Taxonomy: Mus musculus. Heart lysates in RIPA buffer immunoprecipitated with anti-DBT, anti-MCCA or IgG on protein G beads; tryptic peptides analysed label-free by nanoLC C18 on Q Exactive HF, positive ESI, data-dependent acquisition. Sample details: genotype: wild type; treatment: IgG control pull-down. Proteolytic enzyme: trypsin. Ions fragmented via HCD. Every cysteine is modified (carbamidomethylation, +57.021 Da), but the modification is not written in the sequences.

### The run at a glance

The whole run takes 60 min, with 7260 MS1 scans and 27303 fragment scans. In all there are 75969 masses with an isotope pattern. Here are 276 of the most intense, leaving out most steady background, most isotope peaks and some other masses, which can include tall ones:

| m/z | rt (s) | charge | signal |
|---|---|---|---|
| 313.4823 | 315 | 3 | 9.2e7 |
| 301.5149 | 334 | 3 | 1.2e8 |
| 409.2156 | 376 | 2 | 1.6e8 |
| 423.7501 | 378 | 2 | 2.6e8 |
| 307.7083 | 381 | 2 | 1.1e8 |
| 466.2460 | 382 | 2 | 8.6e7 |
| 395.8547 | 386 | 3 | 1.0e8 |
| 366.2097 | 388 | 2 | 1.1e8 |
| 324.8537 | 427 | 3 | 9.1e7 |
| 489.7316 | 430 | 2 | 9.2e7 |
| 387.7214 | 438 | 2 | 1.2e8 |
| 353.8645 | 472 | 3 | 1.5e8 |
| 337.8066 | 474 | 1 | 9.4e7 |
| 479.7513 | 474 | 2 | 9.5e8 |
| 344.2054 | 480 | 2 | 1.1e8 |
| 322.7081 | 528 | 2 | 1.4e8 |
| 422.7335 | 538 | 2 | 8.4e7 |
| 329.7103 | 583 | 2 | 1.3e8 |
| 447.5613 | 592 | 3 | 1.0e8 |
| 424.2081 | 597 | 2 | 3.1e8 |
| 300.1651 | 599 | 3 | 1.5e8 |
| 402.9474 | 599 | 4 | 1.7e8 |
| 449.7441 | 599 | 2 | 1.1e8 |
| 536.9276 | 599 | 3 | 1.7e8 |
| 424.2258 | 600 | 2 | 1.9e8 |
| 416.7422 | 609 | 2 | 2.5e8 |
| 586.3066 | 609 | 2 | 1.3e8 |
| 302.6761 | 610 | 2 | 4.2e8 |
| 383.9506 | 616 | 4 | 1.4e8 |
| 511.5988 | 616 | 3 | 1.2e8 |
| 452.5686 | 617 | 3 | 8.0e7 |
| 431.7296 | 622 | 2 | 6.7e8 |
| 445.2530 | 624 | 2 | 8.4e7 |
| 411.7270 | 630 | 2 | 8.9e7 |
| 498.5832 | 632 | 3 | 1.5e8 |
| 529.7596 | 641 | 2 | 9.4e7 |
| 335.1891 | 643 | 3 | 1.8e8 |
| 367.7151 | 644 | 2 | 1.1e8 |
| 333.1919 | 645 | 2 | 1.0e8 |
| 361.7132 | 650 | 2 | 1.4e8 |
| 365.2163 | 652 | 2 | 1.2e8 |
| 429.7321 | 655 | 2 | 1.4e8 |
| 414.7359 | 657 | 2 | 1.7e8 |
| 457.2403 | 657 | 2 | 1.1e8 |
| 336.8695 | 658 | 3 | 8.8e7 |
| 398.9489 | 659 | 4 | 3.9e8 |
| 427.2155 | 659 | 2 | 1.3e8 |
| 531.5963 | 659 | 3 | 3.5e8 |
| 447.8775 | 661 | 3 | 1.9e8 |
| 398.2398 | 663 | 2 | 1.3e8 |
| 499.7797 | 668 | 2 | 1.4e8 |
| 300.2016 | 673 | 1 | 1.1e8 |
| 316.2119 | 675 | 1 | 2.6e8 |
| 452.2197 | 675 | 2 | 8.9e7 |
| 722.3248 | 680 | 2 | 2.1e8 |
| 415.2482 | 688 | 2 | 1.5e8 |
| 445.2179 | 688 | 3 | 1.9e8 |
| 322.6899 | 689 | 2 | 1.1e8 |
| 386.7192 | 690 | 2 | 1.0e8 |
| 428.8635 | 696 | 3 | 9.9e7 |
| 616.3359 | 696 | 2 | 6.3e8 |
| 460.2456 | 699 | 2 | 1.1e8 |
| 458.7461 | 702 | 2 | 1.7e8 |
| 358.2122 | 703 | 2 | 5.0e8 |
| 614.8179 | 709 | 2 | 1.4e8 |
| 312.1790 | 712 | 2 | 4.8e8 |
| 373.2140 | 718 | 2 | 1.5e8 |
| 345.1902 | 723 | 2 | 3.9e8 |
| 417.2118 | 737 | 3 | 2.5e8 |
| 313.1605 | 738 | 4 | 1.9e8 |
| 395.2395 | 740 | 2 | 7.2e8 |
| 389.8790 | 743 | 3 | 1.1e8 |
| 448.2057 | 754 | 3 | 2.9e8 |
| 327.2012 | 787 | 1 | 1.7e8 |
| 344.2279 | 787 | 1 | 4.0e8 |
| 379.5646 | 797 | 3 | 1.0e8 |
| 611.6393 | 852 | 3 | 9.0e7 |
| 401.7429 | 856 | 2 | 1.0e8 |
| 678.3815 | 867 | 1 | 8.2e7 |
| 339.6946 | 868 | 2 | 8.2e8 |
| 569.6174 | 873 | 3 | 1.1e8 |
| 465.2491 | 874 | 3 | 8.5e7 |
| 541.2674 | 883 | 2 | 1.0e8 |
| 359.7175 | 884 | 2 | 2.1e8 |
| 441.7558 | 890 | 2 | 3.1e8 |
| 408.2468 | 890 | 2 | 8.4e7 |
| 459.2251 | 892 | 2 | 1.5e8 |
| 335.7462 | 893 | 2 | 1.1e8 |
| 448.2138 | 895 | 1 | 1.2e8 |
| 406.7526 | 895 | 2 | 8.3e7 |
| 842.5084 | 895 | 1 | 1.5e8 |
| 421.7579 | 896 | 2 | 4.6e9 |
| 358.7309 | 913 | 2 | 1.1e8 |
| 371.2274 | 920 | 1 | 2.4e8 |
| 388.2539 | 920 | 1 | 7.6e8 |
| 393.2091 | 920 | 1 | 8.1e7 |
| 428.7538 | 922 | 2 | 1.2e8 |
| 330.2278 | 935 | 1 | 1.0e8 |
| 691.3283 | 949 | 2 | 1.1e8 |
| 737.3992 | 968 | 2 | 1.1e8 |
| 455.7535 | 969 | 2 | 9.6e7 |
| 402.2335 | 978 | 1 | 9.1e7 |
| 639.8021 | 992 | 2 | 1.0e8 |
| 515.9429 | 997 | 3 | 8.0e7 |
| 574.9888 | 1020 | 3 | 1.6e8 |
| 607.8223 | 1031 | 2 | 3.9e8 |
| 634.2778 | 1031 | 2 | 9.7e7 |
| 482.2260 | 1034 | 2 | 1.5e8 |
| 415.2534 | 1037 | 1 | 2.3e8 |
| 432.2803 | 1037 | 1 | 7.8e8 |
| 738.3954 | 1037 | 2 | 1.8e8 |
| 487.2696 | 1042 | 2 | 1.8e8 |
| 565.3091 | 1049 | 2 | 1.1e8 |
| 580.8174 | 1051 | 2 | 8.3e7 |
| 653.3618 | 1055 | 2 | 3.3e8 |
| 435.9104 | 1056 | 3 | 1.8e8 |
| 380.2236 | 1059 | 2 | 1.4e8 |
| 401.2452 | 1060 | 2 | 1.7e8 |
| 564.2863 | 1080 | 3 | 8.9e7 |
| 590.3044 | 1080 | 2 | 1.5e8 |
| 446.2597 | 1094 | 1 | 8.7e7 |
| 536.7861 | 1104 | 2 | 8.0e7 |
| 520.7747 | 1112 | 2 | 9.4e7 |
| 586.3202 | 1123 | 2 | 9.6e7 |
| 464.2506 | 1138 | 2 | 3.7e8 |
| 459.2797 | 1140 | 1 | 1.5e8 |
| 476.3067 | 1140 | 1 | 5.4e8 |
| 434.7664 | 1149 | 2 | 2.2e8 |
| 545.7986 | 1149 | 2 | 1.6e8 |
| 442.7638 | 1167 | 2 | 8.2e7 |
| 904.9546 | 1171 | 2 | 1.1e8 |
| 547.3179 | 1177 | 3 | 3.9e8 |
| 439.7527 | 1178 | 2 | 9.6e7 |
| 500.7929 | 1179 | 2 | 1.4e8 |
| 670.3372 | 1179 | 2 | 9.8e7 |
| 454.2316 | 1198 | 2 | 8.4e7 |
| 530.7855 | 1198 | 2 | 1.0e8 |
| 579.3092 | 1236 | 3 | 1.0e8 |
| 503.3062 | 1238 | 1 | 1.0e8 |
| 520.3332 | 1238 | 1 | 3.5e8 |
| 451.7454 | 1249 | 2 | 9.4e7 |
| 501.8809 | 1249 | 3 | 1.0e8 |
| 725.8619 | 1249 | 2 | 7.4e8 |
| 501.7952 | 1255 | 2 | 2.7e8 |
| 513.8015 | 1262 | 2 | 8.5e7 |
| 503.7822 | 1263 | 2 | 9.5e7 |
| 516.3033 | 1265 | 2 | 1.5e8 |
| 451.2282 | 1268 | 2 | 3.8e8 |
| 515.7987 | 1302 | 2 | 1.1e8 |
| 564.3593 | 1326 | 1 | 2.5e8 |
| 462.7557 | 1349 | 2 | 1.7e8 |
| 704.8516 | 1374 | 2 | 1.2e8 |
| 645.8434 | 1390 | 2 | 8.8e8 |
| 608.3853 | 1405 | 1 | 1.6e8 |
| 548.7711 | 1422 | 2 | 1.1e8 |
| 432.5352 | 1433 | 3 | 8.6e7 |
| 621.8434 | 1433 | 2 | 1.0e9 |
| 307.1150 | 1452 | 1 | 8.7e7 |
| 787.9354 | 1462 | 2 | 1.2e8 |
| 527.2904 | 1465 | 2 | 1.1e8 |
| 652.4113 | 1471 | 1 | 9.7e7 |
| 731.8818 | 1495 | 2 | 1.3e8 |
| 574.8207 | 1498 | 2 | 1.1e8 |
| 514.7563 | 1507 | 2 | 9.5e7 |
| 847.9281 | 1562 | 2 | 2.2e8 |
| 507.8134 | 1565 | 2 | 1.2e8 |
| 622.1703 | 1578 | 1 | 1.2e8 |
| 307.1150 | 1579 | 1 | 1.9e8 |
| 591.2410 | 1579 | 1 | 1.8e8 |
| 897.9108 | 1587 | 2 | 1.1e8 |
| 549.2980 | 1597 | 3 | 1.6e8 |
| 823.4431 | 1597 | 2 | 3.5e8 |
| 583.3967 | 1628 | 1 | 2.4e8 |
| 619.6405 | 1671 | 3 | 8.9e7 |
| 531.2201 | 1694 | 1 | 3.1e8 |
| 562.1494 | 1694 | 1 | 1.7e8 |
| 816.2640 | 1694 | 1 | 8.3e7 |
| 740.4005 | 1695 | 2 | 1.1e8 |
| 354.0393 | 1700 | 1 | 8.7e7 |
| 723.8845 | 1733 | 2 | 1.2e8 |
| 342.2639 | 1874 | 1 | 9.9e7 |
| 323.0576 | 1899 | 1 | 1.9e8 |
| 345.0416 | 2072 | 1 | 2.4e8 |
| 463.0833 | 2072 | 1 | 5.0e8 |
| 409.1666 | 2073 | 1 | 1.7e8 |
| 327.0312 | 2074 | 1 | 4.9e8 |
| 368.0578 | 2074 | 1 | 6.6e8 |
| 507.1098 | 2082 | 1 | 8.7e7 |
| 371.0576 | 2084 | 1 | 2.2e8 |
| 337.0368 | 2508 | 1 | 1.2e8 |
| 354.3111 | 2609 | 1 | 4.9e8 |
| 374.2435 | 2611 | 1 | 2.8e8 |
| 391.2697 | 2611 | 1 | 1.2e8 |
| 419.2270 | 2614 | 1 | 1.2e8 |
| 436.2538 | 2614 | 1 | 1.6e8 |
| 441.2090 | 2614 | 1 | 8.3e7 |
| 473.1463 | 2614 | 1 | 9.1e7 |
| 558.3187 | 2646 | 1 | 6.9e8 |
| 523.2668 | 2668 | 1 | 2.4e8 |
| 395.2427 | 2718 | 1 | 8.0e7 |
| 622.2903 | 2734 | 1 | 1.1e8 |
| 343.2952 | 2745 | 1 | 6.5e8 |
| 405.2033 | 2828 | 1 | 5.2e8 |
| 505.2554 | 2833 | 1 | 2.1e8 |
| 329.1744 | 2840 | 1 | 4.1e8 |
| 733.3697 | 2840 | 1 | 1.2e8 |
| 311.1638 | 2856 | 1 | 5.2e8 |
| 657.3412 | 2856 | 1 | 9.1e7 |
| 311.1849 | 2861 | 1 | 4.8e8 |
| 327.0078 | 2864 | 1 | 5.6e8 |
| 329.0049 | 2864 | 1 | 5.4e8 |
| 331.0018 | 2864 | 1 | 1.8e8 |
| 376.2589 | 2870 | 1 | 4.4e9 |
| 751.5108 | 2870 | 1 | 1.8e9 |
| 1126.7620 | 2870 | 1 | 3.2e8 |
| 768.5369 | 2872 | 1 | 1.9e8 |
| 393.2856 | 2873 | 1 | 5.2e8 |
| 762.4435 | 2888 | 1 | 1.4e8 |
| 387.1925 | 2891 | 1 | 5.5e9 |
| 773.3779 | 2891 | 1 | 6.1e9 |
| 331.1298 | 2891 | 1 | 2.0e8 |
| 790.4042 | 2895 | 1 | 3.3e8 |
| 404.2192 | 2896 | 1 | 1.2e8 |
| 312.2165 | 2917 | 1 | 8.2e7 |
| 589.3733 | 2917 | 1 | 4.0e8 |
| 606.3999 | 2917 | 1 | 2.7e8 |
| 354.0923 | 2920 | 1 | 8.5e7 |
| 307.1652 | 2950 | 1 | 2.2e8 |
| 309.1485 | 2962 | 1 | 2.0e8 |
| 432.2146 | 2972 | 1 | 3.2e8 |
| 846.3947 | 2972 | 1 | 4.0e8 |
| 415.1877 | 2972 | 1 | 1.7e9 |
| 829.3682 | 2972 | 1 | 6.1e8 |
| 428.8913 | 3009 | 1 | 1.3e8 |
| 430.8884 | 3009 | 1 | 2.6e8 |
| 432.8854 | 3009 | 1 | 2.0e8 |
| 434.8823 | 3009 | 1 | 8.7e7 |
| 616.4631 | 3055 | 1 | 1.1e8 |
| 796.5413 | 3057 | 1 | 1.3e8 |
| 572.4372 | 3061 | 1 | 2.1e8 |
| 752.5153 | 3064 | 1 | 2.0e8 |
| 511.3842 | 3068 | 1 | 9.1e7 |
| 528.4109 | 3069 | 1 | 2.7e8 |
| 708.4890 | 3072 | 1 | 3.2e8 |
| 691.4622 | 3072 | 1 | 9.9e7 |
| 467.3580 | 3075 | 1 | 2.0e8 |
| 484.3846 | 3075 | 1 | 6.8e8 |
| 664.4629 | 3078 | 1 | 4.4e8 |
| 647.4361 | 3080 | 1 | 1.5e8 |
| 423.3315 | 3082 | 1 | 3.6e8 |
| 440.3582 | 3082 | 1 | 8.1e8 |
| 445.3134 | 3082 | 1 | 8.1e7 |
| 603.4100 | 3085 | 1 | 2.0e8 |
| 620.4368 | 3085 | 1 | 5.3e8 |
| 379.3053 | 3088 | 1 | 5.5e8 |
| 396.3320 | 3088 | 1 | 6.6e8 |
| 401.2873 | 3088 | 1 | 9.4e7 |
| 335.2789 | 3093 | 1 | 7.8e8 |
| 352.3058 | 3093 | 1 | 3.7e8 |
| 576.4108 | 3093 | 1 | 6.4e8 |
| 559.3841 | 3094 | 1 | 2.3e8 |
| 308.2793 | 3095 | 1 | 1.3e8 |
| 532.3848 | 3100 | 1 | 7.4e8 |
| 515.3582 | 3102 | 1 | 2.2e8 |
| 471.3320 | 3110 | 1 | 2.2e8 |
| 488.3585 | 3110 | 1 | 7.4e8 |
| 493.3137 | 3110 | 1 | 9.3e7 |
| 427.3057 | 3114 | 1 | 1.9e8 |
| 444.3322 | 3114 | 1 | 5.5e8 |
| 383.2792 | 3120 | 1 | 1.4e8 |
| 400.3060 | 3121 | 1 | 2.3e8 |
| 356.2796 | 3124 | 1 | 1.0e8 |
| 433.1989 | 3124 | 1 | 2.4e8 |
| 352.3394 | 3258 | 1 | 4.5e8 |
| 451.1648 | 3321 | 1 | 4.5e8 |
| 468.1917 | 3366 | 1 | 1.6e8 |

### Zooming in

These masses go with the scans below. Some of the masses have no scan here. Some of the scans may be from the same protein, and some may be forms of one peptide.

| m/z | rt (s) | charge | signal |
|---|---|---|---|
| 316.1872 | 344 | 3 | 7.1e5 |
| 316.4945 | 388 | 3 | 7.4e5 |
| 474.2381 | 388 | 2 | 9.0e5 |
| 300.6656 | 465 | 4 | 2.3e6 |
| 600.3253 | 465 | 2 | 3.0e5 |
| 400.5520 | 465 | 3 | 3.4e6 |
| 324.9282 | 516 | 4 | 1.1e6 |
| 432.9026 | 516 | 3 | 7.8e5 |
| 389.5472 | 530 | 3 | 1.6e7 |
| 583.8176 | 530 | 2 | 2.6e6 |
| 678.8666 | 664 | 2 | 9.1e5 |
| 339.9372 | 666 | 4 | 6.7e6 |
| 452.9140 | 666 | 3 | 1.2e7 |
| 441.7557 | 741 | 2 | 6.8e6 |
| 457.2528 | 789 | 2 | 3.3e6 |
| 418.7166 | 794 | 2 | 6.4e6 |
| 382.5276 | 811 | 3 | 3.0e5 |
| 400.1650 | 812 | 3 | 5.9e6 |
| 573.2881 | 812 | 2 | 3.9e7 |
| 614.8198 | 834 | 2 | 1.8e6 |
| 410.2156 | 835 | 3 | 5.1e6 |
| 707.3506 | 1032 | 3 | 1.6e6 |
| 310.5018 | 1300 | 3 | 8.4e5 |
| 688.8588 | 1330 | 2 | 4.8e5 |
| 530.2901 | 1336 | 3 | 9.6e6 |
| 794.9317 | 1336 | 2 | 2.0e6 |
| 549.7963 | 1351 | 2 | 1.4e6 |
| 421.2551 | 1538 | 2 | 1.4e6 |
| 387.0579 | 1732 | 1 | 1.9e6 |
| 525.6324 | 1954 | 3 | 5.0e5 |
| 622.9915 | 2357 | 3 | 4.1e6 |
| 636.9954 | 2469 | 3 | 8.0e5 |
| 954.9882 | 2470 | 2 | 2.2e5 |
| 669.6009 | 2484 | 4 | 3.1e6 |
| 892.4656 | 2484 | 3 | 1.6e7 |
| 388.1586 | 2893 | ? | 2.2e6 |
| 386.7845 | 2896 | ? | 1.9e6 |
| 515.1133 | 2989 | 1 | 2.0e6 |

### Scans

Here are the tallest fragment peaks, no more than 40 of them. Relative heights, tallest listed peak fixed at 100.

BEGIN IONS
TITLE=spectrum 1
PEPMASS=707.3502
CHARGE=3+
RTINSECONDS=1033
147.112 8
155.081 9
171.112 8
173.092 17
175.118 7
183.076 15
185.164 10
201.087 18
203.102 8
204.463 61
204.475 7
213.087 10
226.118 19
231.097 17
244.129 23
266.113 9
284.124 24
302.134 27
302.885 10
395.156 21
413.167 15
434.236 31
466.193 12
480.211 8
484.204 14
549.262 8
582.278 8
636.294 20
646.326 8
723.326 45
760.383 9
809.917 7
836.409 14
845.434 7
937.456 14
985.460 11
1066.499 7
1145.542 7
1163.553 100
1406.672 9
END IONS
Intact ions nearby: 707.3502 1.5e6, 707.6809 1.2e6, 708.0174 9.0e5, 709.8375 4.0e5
Assignment: EATQ[Deamidated]AVLDKPETLSSDASTR (prob. 99%)
Protein: Very long-chain specific acyl-CoA dehydrogenase, mitochondrial (Acadvl, P50544)
Peaks accounted for:
1163.553  y_11
723.326  y_7
434.236  y_4
302.134  b_3
284.124  b_3-H2O
244.129  internal DK
636.294  y_6
201.087  b_2
173.092  a_2
231.097  internal TQ[Deamidated]
413.167  b_4-H2O
183.076  b_2-H2O
836.409  y_8
937.456  y_9
484.204  b_5-H2O
213.087  internal TQ[Deamidated]-H2O
1406.672  y_13
760.383  y_14++
203.102  internal TQ[Deamidated]-CO
549.262  y_5
171.112  internal AV
646.326  y_12++
582.278  y_11++
1066.499  y_10
1145.542  y_11-H2O
845.434  y_16++
809.917  y_15++
175.118  y_1

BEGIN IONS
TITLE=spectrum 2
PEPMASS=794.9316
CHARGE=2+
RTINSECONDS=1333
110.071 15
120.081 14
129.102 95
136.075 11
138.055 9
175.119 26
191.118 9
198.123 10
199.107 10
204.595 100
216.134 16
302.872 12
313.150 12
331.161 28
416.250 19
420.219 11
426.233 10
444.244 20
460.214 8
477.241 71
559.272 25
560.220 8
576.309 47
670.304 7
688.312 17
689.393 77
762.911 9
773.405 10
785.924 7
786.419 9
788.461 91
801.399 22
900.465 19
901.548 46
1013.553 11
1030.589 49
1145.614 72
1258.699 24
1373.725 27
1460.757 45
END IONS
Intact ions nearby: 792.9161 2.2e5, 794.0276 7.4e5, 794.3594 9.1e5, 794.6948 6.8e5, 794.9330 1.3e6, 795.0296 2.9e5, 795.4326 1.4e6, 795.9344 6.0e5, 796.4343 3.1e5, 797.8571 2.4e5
Assignment: KSDIDEIVLVGGSTR (prob. 99%)
Protein: Endoplasmic reticulum chaperone BiP (Hspa5, P20029)
Peaks accounted for:
788.461  y_8
689.393  y_7
1145.614  y_11
477.241  y_5
1030.589  y_10
576.309  y_6
901.548  y_9
1460.757  y_14
331.161  b_3
1373.725  y_13
175.119  y_1
559.272  b_5
1258.699  y_12
801.399  b_7
444.244  b_4
900.465  b_8
416.250  a_4
688.312  b_6
216.134  b_2
313.150  b_3-H2O
1013.553  b_9
420.219  y_4
426.233  b_4-H2O
198.123  b_2-H2O
773.405  a_7
199.107  b_2-NH3
786.419  parent-NH3++
460.214  y_5-NH3
670.304  b_6-H2O
785.924  parent-H2O++

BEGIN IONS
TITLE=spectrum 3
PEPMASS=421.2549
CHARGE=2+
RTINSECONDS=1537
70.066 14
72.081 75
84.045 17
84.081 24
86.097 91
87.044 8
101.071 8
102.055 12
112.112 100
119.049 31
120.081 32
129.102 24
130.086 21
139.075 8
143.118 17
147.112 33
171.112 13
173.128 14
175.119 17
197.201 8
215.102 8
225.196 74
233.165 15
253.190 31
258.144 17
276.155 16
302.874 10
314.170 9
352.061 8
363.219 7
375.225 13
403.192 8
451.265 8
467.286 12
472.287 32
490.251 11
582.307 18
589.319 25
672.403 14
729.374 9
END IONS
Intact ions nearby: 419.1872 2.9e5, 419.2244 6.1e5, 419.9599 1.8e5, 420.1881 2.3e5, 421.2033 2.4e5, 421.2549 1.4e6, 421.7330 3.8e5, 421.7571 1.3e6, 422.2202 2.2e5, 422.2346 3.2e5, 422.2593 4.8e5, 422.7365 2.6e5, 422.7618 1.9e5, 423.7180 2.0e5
Assignment: [Delta:H(2)C(2)]-ILVDVEK (prob. 85%)
Protein: Glycogen phosphorylase, brain form (Pygb, Q8CI94)
Peaks accounted for:
112.112  a_1
86.097  immonium L/I
72.081  immonium V
225.196  a_2
147.112  y_1
253.190  b_2
589.319  y_5
129.102  y_1-H2O
84.081  immonium K-NH3
130.086  y_1-NH3
84.045  immonium E-H2O
258.144  y_2-H2O
276.155  y_2
375.225  y_3
102.055  immonium E
467.286  b_4
490.251  y_4
314.170  internal VDV
215.102  internal VD

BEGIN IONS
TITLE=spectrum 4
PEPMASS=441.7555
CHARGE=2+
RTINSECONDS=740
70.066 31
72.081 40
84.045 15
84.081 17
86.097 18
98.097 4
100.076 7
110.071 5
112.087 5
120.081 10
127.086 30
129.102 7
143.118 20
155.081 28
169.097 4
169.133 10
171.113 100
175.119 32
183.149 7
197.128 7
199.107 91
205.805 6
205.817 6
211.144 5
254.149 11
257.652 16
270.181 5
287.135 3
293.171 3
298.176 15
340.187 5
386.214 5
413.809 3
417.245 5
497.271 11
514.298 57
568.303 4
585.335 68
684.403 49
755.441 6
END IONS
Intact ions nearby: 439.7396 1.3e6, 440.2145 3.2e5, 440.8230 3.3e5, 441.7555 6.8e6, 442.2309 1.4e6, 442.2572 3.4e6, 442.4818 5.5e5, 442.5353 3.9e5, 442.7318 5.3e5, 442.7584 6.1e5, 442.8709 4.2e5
Assignment: [Delta:H(2)C(2)]-TAVAPIER (prob. 85%)
Protein: ADP/ATP translocase 1 (Slc25a4, P48962) (or a close relative)
Peaks accounted for:
171.113  a_2
199.107  b_2
585.335  y_5
514.298  y_4
684.403  y_6
72.081  immonium V
175.119  y_1
70.066  immonium P
86.097  immonium L/I
257.652  y_4++
84.045  immonium E-H2O
298.176  b_3
497.271  y_4-NH3
183.149  internal PI-CO
100.076  a_1
755.441  y_7
270.181  a_3
211.144  internal PI
417.245  y_3
112.087  immonium R-NH3
340.187  internal PIE
169.097  internal AP
568.303  y_5-NH3
287.135  y_2-NH3
293.171  y_5++

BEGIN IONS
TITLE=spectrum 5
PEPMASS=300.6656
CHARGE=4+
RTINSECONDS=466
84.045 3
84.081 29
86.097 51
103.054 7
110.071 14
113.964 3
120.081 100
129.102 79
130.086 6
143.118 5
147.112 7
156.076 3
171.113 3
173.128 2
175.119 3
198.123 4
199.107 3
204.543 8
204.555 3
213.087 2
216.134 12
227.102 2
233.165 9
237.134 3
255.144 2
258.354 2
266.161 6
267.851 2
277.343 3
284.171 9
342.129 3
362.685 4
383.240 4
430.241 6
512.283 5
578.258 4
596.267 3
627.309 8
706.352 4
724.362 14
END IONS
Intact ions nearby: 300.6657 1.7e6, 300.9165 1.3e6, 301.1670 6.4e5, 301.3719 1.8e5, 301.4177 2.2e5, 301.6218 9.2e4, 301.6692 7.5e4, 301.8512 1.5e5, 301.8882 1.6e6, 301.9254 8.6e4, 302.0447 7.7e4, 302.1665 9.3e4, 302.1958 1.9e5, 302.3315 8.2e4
Assignment: FISKPN[Deamidated]EVHK (prob. 99%)
Protein: Immunoglobulin heavy constant mu (Ighm, P01872)
Peaks accounted for:
120.081  immonium F
129.102  y_1-H2O
86.097  immonium L/I
84.081  immonium K-NH3
724.362  y_6
110.071  immonium H
216.134  internal SK
233.165  a_2
284.171  y_2
627.309  y_5
147.112  y_1
130.086  y_1-NH3
266.161  y_2-H2O
512.283  y_4
362.685  y_6++
578.258  internal PN[Deamidated]EVH
383.240  y_3
198.123  internal SK-H2O
706.352  y_6-H2O
237.134  internal VH
84.045  immonium E-H2O
342.129  internal PN[Deamidated]E
213.087  internal PN[Deamidated]

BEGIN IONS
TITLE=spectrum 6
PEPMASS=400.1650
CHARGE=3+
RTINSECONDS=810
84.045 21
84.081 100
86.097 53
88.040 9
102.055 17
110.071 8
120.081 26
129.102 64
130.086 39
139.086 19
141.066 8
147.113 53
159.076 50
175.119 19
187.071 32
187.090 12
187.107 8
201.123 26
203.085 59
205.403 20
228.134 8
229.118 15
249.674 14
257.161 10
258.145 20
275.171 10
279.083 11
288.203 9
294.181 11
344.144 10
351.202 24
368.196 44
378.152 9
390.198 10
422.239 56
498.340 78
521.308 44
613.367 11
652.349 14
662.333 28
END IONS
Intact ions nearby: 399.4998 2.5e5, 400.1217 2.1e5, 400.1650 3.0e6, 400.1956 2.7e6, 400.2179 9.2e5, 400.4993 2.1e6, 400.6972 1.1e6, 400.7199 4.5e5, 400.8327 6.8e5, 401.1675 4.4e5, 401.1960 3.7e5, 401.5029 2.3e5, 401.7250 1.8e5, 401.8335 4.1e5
Assignment: VEDVEALDQK and an iron(III) ion in place of three protons (+52.911 Da), position not fixed by the fragments (prob. 40%)
Protein: Glycogen phosphorylase, brain form (Pygb, Q8CI94), if the peptide is right
Peaks accounted for:
84.081  immonium K-NH3
129.102  y_1-H2O
86.097  immonium L/I
147.113  y_1
130.086  y_1-NH3
201.123  a_2
84.045  immonium E-H2O
258.145  y_2-NH3
102.055  immonium E
229.118  b_2
187.090  y_3-NH3++
257.161  y_2-H2O
390.198  y_3
275.171  y_2
88.040  immonium D

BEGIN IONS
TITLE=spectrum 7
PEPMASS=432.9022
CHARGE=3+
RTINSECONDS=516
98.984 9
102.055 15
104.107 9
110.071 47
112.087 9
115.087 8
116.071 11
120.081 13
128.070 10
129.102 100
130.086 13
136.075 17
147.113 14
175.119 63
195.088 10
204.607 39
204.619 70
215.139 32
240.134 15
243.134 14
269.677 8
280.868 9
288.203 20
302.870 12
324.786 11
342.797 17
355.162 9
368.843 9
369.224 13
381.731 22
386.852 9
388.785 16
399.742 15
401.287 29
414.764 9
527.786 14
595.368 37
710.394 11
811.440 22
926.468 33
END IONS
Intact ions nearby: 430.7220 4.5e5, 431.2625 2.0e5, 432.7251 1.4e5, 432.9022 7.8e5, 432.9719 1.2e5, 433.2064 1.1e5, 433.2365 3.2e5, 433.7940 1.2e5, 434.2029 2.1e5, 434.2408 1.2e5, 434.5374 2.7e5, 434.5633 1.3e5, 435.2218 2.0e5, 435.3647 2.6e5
Assignment: IEKDTDGHLIR (prob. 99%)
Protein: Na(+)/H(+) exchange regulatory cofactor NHE-RF3 (Pdzk1, Q9JIL4)
Peaks accounted for:
175.119  y_1
110.071  immonium H
595.368  y_5
926.468  y_8
215.139  a_2
401.287  y_3
811.440  y_7
288.203  y_2
102.055  immonium E
527.786  y_9++
243.134  b_2
710.394  y_6
112.087  immonium R-NH3
269.677  y_4++

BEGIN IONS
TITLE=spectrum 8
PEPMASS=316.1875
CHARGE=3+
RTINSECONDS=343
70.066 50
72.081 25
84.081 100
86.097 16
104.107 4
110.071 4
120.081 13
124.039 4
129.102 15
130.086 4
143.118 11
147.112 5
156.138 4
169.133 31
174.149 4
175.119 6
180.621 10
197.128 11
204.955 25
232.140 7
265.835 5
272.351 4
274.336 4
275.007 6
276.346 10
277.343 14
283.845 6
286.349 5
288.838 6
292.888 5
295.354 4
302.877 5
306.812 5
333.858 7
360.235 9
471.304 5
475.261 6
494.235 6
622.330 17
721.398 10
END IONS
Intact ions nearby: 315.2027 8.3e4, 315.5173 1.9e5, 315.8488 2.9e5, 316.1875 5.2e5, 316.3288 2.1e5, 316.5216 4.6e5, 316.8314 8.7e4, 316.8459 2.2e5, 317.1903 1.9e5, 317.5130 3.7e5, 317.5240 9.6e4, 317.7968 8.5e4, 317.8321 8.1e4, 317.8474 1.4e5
Assignment: KPVFDGRK (prob. 99%)
Protein: Protein argonaute-2 (Ago2, Q8CJG0)
Peaks accounted for:
84.081  immonium K-NH3
70.066  immonium P
72.081  immonium V
622.330  y_5
129.102  y_1-H2O
120.081  immonium F
721.398  y_6
180.621  y_3++
360.235  y_3
475.261  y_4
147.112  y_1
130.086  y_1-NH3

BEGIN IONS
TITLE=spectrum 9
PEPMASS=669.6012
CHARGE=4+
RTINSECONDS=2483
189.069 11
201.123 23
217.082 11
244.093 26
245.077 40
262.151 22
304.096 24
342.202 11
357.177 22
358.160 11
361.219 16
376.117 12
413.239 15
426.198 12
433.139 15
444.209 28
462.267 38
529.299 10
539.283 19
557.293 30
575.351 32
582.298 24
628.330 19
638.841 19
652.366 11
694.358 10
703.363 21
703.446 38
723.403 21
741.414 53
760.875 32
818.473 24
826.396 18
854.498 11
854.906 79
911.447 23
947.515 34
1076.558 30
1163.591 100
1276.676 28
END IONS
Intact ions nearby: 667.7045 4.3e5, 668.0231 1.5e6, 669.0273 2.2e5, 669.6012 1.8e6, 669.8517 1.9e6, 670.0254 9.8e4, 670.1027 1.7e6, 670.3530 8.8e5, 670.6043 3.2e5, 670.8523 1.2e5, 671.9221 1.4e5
Assignment: SLQDIIAILGMDELSEEDKLTVSR (prob. 99%)
Protein: ATP synthase F(1) complex catalytic subunit beta, mitochondrial (Atp5f1b, P56480)
Peaks accounted for:
1163.591  y_10
854.906  y_15++
741.414  b_7
245.077  internal DE
462.267  y_4
703.446  y_6
947.515  y_8
760.875  y_13++
575.351  y_5
1076.558  y_9
557.293  b_5
1276.676  y_11
444.209  b_4
244.093  internal QD
818.473  y_7
304.096  internal GMD
582.298  y_10++
911.447  y_16++
201.123  b_2
357.177  internal LQD
262.151  y_2
723.403  b_7-H2O
703.363  y_12++
539.283  b_5-H2O
638.841  y_11++
826.396  y_14++
361.219  y_3
413.239  internal DIIA
433.139  internal GMDE
376.117  internal MDE
426.198  b_4-H2O
358.160  internal DEL
217.082  internal SE
854.498  b_8
652.366  b_6-H2O
189.069  internal GM
342.202  internal DII
529.299  a_5
694.358  y_12-H2O++

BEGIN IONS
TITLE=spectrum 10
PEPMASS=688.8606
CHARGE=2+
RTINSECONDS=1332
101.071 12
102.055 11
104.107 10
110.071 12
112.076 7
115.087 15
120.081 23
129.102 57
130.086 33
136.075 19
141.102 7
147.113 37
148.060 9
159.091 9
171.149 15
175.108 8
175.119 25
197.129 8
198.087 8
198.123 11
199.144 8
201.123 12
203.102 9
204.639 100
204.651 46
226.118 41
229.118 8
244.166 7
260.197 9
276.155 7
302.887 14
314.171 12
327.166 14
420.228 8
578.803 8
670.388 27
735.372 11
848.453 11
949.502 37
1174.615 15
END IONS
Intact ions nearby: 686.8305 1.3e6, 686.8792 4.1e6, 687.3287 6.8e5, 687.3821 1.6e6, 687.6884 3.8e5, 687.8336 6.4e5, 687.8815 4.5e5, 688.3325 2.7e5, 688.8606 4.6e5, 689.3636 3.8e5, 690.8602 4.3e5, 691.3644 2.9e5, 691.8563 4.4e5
Assignment: TTPQTLSN[Deamidated]LCLK (prob. 95%)
Protein: Protein argonaute-2 (Ago2, Q8CJG0)
Peaks accounted for:
129.102  y_1-H2O
949.502  y_8
147.113  y_1
130.086  y_1-NH3
1174.615  y_10
327.166  internal TPQ
101.071  immonium Q
735.372  y_6
848.453  y_7
260.197  y_2
203.102  b_2
578.803  y_10-H2O++
175.108  a_2
420.228  y_3

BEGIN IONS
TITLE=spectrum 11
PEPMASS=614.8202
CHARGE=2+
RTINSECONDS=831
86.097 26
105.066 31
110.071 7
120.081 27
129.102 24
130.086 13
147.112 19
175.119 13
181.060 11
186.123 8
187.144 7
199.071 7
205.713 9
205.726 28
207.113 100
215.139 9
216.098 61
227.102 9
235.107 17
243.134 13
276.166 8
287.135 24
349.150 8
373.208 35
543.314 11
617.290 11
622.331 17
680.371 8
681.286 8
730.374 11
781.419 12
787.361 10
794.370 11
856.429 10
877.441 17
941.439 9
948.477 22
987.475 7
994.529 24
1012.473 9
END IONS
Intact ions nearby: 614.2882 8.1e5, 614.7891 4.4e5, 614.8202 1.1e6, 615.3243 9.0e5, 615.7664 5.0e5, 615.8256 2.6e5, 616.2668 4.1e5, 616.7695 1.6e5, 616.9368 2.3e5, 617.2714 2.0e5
Assignment: SFGGVTHGLPEK (prob. 99%)
Protein: Very long-chain specific acyl-CoA dehydrogenase, mitochondrial (Acadvl, P50544)
Peaks accounted for:
207.113  a_2
373.208  y_3
120.081  immonium F
86.097  immonium L/I
129.102  y_1-H2O
994.529  y_10
147.112  y_1
235.107  b_2
130.086  y_1-NH3
781.419  y_7
543.314  y_5
856.429  b_9
227.102  internal PE
680.371  y_6
349.150  b_4
110.071  immonium H

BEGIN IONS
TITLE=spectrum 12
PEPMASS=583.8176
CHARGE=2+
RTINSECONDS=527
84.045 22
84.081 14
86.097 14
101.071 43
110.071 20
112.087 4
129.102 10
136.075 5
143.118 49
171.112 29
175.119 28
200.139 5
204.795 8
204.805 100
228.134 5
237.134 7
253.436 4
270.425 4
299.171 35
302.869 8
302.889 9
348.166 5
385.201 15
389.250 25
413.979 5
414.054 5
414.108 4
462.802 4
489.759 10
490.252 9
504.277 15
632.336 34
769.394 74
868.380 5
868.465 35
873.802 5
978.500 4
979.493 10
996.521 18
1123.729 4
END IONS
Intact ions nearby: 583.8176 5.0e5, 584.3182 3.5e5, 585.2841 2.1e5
Assignment: AVQVHQDTLR (prob. 99%)
Protein: Protein argonaute-2 (Ago2, Q8CJG0) (or a close relative)
Peaks accounted for:
769.394  y_6
143.118  a_2
101.071  immonium Q
299.171  b_3
868.465  y_7
632.336  y_5
171.112  b_2
175.119  y_1
389.250  y_3
84.045  immonium Q-NH3
110.071  immonium H
996.521  y_8
504.277  y_4
385.201  y_6++
86.097  immonium L/I
979.493  y_8-NH3
489.759  y_8-H2O++
490.252  y_8-NH3++
237.134  internal VH
228.134  internal VQ
200.139  internal VQ-CO
112.087  immonium R-NH3

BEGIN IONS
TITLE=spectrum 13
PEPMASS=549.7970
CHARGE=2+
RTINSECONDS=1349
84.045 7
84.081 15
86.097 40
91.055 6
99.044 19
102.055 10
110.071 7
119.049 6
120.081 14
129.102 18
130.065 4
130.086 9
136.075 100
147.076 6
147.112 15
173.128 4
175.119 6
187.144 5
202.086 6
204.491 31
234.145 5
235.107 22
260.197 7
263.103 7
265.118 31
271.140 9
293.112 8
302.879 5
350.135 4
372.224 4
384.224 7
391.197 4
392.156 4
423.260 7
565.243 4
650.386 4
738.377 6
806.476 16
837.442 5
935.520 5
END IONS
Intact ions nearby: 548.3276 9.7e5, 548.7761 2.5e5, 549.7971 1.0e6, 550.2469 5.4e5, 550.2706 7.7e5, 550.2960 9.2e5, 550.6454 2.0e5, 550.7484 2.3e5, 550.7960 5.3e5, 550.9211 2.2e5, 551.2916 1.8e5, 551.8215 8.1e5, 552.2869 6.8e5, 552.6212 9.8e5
Assignment: YQ[Deamidated]GVNLYIK (prob. 99%)
Protein: Polyadenylate-binding protein (Pabpc4, Q6PHQ9)
Peaks accounted for:
136.075  immonium Y
86.097  immonium L/I
265.118  a_2
129.102  y_1-H2O
806.476  y_7
147.112  y_1
84.081  immonium K-NH3
271.140  internal GVN
130.086  y_1-NH3
293.112  b_2
384.224  internal GVNL
423.260  y_3
260.197  y_2
935.520  y_8
350.135  b_3
650.386  y_5
391.197  internal NLY

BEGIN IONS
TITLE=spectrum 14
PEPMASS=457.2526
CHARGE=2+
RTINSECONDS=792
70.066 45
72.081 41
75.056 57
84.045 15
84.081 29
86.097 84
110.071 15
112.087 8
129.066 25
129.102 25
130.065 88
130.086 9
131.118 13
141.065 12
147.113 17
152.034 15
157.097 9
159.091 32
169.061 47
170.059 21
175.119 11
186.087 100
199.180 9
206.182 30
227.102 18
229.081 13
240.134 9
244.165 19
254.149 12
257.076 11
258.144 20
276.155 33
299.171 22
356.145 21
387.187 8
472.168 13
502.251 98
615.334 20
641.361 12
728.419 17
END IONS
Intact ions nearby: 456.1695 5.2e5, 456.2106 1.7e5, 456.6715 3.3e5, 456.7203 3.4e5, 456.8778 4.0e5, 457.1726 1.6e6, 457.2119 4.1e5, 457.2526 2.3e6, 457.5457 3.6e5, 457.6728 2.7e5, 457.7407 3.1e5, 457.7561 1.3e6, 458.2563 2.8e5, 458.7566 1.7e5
Assignment: GQLLPQ[Deamidated]EK (prob. 98%)
Protein: Immunoglobulin heavy constant mu (Ighm, P01872)
Peaks accounted for:
186.087  b_2
502.251  y_4
86.097  immonium L/I
169.061  b_2-NH3
70.066  immonium P
276.155  y_2
84.081  immonium K-NH3
129.102  y_1-H2O
299.171  b_3
356.145  internal PQ[Deamidated]E
615.334  y_5
258.144  y_2-H2O
227.102  internal PQ[Deamidated]
147.113  y_1
728.419  y_6
84.045  immonium E-H2O
130.086  y_1-NH3
387.187  y_3-H2O

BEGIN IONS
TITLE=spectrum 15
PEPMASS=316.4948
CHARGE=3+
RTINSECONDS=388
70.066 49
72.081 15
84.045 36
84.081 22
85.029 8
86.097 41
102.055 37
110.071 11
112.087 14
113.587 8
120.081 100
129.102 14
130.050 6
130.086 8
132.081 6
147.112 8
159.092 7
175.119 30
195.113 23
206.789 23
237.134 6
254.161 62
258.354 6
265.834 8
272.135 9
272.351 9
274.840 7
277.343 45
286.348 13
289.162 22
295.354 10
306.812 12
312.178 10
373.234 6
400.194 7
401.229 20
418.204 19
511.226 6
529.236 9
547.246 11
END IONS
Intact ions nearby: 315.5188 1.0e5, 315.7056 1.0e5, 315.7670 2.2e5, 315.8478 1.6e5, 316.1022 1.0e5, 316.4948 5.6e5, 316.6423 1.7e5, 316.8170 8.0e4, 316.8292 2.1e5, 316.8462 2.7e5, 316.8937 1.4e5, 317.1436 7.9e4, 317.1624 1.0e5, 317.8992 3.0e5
Assignment: RPFEENR (prob. 99%)
Protein: Heterogeneous nuclear ribonucleoprotein U-like protein 1 (Hnrnpul1, Q8VDM6)
Peaks accounted for:
120.081  immonium F
254.161  b_2
70.066  immonium P
102.055  immonium E
84.045  immonium E-H2O
175.119  y_1
289.162  y_2
401.229  b_3
418.204  y_3
112.087  immonium R-NH3
547.246  y_4
529.236  y_4-H2O
272.135  y_2-NH3
400.194  y_3-H2O
373.234  a_3
237.134  b_2-NH3

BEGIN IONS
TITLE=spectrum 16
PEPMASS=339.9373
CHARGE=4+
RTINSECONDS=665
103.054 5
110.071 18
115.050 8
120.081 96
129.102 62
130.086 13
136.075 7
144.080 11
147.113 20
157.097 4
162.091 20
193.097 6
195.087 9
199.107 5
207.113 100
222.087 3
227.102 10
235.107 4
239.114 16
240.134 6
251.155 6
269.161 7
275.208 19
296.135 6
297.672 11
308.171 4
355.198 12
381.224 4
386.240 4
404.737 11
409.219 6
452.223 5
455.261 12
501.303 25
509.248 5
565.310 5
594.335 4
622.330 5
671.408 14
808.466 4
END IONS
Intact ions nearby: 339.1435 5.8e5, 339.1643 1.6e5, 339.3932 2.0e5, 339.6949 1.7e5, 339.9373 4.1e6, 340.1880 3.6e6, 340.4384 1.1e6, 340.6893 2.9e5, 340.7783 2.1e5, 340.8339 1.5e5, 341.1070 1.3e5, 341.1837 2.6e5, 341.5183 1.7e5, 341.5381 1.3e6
Relative to scan 11, this peptide measures about 128.09 Da heavier. Shared peaks include that scan's b_2 and y_1. Moved by the same mass: that scan's y_3 to 501.303 (y_4 here), y_5 to 671.408 (y_6 here), y_6 to 808.466 (y_7 here).
Assignment: SFGGVTHGLPEKK (prob. 99%)
Protein: Very long-chain specific acyl-CoA dehydrogenase, mitochondrial (Acadvl, P50544)
Peaks accounted for:
207.113  a_2
120.081  immonium F
129.102  y_1-H2O
501.303  y_4
147.113  y_1
275.208  y_2
110.071  immonium H
239.114  internal TH
671.408  y_6
130.086  y_1-NH3
355.198  internal PEK
455.261  y_8++
404.737  y_7++
227.102  internal PE
195.087  internal HG
115.050  internal GG
251.155  y_4++
409.219  internal THGL
296.135  internal THG
199.107  internal PE-CO
308.171  internal HGL
386.240  y_3-H2O
157.097  internal GV
808.466  y_7
235.107  b_2

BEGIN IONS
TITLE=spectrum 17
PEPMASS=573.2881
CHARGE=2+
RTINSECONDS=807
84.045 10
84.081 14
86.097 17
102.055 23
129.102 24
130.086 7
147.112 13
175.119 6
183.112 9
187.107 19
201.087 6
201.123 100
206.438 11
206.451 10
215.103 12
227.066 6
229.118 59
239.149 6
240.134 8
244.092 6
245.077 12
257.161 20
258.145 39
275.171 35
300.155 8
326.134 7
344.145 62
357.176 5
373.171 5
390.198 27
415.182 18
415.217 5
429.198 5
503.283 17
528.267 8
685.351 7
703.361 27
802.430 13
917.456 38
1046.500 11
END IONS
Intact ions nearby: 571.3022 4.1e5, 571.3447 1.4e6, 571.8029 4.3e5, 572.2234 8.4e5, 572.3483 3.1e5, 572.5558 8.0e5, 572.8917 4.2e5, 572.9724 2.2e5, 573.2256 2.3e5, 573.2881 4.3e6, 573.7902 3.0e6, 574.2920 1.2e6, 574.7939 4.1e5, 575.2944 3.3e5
Assignment: VEDVEALDQK (prob. 99%)
Protein: Glycogen phosphorylase, brain form (Pygb, Q8CI94)
Peaks accounted for:
201.123  a_2
344.145  b_3
229.118  b_2
258.145  y_2-NH3
917.456  y_8
275.171  y_2
703.361  y_6
390.198  y_3
129.102  y_1-H2O
102.055  immonium E
257.161  y_2-H2O
187.107  internal DV-CO
415.182  internal DVEA
86.097  immonium L/I
503.283  y_4
84.081  immonium K-NH3
802.430  y_7
147.112  y_1
215.103  internal DV
245.077  internal ED
1046.500  y_9
84.045  immonium E-H2O
300.155  internal VEA
326.134  b_3-H2O
130.086  y_1-NH3
685.351  y_6-H2O
201.087  internal EA
244.092  internal DQ
227.066  internal ED-H2O
373.171  y_3-NH3
429.198  internal EALD
357.176  internal LDQ

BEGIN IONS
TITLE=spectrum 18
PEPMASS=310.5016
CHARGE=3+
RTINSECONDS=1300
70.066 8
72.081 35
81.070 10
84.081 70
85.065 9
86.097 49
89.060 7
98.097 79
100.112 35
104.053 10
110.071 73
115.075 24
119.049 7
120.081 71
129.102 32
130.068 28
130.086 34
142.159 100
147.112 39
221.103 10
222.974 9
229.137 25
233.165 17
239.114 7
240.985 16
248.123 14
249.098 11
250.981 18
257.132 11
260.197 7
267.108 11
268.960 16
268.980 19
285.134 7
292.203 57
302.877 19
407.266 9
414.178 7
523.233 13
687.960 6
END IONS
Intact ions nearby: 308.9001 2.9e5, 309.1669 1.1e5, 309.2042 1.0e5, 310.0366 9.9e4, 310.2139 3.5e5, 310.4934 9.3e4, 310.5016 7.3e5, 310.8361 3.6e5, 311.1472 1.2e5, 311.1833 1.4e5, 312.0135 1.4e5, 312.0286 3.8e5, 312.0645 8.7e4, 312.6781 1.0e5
Assignment: [Delta:H(2)C(2)]-VMEHFIK (prob. 60%)
Protein: Endoplasmic reticulum chaperone BiP (Hspa5, P20029), if the peptide is right
Peaks accounted for:
98.097  a_1
110.071  immonium H
120.081  immonium F
84.081  immonium K-NH3
86.097  immonium L/I
147.112  y_1
72.081  immonium V
130.086  y_1-NH3
129.102  y_1-H2O
229.137  a_2
523.233  b_4
249.098  internal EH-H2O
267.108  internal EH
257.132  b_2
104.053  immonium M
407.266  y_3
260.197  y_2
414.178  internal EHF
285.134  internal HF
239.114  internal EH-CO

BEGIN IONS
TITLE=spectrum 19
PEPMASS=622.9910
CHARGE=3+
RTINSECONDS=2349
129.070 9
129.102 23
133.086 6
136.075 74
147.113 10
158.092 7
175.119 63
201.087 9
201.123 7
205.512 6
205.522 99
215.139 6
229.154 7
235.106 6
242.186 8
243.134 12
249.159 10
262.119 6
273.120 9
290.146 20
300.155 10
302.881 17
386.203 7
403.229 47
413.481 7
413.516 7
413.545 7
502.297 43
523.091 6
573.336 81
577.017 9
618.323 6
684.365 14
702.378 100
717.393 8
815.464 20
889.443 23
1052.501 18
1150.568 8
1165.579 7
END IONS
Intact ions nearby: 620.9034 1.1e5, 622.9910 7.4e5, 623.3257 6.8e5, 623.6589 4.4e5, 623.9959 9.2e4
Assignment: LKDFNVGDYIEAVLDR (prob. 98%)
Protein: Glycogen phosphorylase, brain form (Pygb, Q8CI94)
Peaks accounted for:
702.378  y_6
573.336  y_5
136.075  immonium Y
175.119  y_1
403.229  y_3
502.297  y_4
889.443  b_8
290.146  y_2
815.464  y_7
1052.501  b_9
684.365  y_6-H2O
243.134  internal IE
300.155  internal EAV
273.120  y_2-NH3
201.087  internal EA
1150.568  y_10
717.393  b_6
242.186  b_2
386.203  y_3-NH3
158.092  y_1-NH3
1165.579  b_10
262.119  internal FN
618.323  b_5
215.139  internal IE-CO

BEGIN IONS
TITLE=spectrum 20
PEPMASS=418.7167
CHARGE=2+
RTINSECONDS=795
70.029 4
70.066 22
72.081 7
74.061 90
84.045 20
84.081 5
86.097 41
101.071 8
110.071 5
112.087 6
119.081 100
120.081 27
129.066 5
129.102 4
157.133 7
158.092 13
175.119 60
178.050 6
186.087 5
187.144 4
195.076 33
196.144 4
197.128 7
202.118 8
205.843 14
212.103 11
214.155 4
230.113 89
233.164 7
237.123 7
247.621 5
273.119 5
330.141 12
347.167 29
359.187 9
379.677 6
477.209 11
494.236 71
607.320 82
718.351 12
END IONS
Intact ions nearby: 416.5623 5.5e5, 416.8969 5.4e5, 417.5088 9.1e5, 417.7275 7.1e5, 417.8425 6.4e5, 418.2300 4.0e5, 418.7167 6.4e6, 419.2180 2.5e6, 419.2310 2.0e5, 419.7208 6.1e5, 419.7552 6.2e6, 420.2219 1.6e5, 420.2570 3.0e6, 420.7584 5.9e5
Assignment: TQIFGDR (prob. 95%)
Protein: Protein argonaute-2 (Ago2, Q8CJG0)
Peaks accounted for:
74.061  a_1
230.113  b_2
607.320  y_5
494.236  y_4
175.119  y_1
86.097  immonium L/I
347.167  y_3
120.081  immonium F
84.045  immonium Q-NH3
158.092  y_1-NH3
718.351  y_6-NH3
330.141  y_3-NH3
212.103  b_2-H2O
477.209  y_4-NH3
359.187  y_6-H2O++
101.071  immonium Q
202.118  a_2
112.087  immonium R-NH3
247.621  y_4++
273.119  y_2-NH3

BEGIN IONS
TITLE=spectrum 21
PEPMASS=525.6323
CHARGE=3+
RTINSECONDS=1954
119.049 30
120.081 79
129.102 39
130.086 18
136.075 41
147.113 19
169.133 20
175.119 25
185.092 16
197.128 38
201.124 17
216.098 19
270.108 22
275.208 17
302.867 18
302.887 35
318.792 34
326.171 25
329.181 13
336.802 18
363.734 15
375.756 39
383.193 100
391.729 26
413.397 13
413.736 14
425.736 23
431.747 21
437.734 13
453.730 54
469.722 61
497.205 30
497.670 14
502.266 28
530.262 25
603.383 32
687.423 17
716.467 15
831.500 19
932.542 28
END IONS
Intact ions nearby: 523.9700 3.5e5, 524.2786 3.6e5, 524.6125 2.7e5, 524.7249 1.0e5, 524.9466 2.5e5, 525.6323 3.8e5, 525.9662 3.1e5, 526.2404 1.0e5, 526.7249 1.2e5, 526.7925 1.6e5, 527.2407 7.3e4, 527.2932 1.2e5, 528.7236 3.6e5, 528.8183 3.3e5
Assignment: [Delta:H(2)C(2)]-IGEGFLTDLSQLKK (prob. 90%)
Protein: Glycogen phosphorylase, brain form (Pygb, Q8CI94)
Peaks accounted for:
383.193  b_4
120.081  immonium F
129.102  y_1-H2O
197.128  b_2
603.383  y_5
502.266  a_5
932.542  y_8
530.262  b_5
326.171  b_3
169.133  a_2
831.500  y_7
147.113  y_1
130.086  y_1-NH3
275.208  y_2
716.467  y_6
329.181  internal LSQ

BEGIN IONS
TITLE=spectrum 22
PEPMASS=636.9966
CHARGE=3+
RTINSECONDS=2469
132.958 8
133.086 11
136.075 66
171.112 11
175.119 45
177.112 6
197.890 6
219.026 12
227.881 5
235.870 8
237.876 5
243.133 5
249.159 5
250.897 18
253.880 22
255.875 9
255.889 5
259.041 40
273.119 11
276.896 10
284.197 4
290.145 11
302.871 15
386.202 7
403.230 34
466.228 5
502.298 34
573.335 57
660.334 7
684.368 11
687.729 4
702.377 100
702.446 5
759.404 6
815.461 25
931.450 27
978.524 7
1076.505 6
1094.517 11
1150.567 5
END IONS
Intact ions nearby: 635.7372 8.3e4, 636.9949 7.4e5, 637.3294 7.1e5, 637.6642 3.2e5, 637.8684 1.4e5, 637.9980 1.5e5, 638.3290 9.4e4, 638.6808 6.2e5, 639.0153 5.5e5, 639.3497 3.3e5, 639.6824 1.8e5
Relative to scan 19, the neutral mass is about 42.02 Da heavier. Recurring here: that scan's y_1, y_2, y_3, y_4, y_5, y_6, y_7 and y_10. Moved by the same mass: scan 19's b_2 to 284.197, b_5 to 660.334, b_6 to 759.404, b_8 to 931.450, b_9 to 1094.517.
Assignment: [Acetyl]-LKDFNVGDYIEAVLDR (prob. 85%)
Protein: Glycogen phosphorylase, brain form (Pygb, Q8CI94)
Peaks accounted for:
702.377  y_6
136.075  immonium Y
573.335  y_5
175.119  y_1
403.230  y_3
502.298  y_4
931.450  b_8
815.461  y_7
290.145  y_2
684.368  y_6-H2O
1094.517  b_9
171.112  internal AV
273.119  y_2-NH3
386.202  y_3-NH3
660.334  b_5
978.524  y_8
759.404  b_6
1076.505  b_9-H2O
243.133  internal IE
1150.567  y_10
466.228  b_8++
284.197  b_2

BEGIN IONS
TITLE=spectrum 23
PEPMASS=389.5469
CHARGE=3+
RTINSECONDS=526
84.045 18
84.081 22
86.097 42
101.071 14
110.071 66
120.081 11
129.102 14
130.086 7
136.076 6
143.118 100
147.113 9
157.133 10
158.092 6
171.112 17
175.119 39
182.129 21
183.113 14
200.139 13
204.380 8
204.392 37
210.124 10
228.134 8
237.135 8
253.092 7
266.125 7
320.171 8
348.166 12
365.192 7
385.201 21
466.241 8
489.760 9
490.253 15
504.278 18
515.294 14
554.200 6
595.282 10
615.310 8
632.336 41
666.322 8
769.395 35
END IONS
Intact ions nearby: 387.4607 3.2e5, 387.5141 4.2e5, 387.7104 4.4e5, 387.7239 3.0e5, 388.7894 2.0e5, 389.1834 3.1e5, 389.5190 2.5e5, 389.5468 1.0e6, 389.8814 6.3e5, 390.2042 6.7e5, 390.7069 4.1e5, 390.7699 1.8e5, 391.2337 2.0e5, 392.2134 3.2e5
Same neutral mass as scan 12, at another charge and at about the same time. The peaks in common include that scan's b_2, y_1, y_4, y_5, y_6 and y_6++.
Assignment: AVQVHQDTLR (prob. 99%)
Protein: Protein argonaute-2 (Ago2, Q8CJG0) (or a close relative)
Peaks accounted for:
143.118  a_2
110.071  immonium H
86.097  immonium L/I
632.336  y_5
175.119  y_1
769.395  y_6
385.201  y_6++
504.278  y_4
84.045  immonium Q-NH3
171.112  b_2
490.253  y_8-NH3++
101.071  immonium Q
200.139  internal VQ-CO
489.760  y_8-H2O++
615.310  y_5-NH3
228.134  internal VQ
237.135  internal VH
266.125  internal HQ
365.192  internal QVH
158.092  y_1-NH3

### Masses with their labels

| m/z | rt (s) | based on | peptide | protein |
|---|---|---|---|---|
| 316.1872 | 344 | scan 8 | KPVFDGRK | Ago2 |
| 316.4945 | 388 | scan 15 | RPFEENR | Hnrnpul1 |
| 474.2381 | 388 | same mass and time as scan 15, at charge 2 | RPFEENR | Hnrnpul1 |
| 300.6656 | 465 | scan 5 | FISKPN[Deamidated]EVHK | Ighm |
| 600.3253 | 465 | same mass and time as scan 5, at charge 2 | FISKPN[Deamidated]EVHK | Ighm |
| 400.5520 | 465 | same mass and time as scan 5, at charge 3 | FISKPN[Deamidated]EVHK | Ighm |
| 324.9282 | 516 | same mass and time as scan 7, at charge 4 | IEKDTDGHLIR | Pdzk1 |
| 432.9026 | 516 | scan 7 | IEKDTDGHLIR | Pdzk1 |
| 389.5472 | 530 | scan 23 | AVQVHQDTLR | Ago2 (or a close relative) |
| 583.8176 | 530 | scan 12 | AVQVHQDTLR | Ago2 (or a close relative) |
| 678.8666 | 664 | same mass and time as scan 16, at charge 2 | SFGGVTHGLPEKK | Acadvl |
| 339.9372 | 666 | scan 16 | SFGGVTHGLPEKK | Acadvl |
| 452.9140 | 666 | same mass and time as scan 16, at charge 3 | SFGGVTHGLPEKK | Acadvl |
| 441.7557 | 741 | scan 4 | [Delta:H(2)C(2)]-TAVAPIER | Slc25a4 (or a close relative) |
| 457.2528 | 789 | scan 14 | GQLLPQ[Deamidated]EK | Ighm |
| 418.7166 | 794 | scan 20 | TQIFGDR | Ago2 |
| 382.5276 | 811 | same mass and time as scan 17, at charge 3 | VEDVEALDQK | Pygb |
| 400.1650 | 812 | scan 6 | VEDVEALDQK, carrying an iron(III) ion in place of three protons (+52.911 Da) at an undetermined site (only a guess) | Pygb, if the peptide is right |
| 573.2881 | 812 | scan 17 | VEDVEALDQK | Pygb |
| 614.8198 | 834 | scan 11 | SFGGVTHGLPEK | Acadvl |
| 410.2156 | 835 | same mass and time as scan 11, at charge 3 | SFGGVTHGLPEK | Acadvl |
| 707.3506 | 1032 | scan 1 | EATQ[Deamidated]AVLDKPETLSSDASTR | Acadvl |
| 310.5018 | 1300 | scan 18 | [Delta:H(2)C(2)]-VMEHFIK (uncertain) | Hspa5, if the peptide is right |
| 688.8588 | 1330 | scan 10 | TTPQTLSN[Deamidated]LCLK | Ago2 |
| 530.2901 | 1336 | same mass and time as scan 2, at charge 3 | KSDIDEIVLVGGSTR | Hspa5 |
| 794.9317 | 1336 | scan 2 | KSDIDEIVLVGGSTR | Hspa5 |
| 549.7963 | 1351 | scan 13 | YQ[Deamidated]GVNLYIK | Pabpc4 |
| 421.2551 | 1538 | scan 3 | [Delta:H(2)C(2)]-ILVDVEK | Pygb |
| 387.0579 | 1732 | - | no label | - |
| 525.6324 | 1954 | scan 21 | [Delta:H(2)C(2)]-IGEGFLTDLSQLKK | Pygb |
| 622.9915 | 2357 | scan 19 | LKDFNVGDYIEAVLDR | Pygb |
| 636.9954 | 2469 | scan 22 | [Acetyl]-LKDFNVGDYIEAVLDR | Pygb |
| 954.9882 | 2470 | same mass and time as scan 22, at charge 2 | [Acetyl]-LKDFNVGDYIEAVLDR | Pygb |
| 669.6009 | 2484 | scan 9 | SLQDIIAILGMDELSEEDKLTVSR | Atp5f1b |
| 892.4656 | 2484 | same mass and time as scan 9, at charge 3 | SLQDIIAILGMDELSEEDKLTVSR | Atp5f1b |
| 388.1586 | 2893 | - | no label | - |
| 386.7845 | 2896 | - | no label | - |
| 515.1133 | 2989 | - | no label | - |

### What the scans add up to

- Scans 1, 11 and 16: 3 peptides of Very long-chain specific acyl-CoA dehydrogenase, mitochondrial (Acadvl, P50544). These scans cover residues 44-63 and 288-300 of its 656 residues.
- Scans 3, 17, 19, 21 and 22: 4 peptides of Glycogen phosphorylase, brain form (Pygb, Q8CI94). These scans cover residues 255-270, 353-359, 508-521 and 716-725 of its 843 residues. Scan 6 may belong here too.
- Scans 5 and 14: 2 peptides of Immunoglobulin heavy constant mu (Ighm, P01872). These scans cover residues 318-327 and 370-377 of its 454 residues.
- Scans 8, 10, 12, 20 and 23: 4 peptides of Protein argonaute-2 (Ago2, Q8CJG0). These scans cover residues 85-99, 556-567 and 846-855 of its 860 residues. 1 of the peptides could also come from a close relative.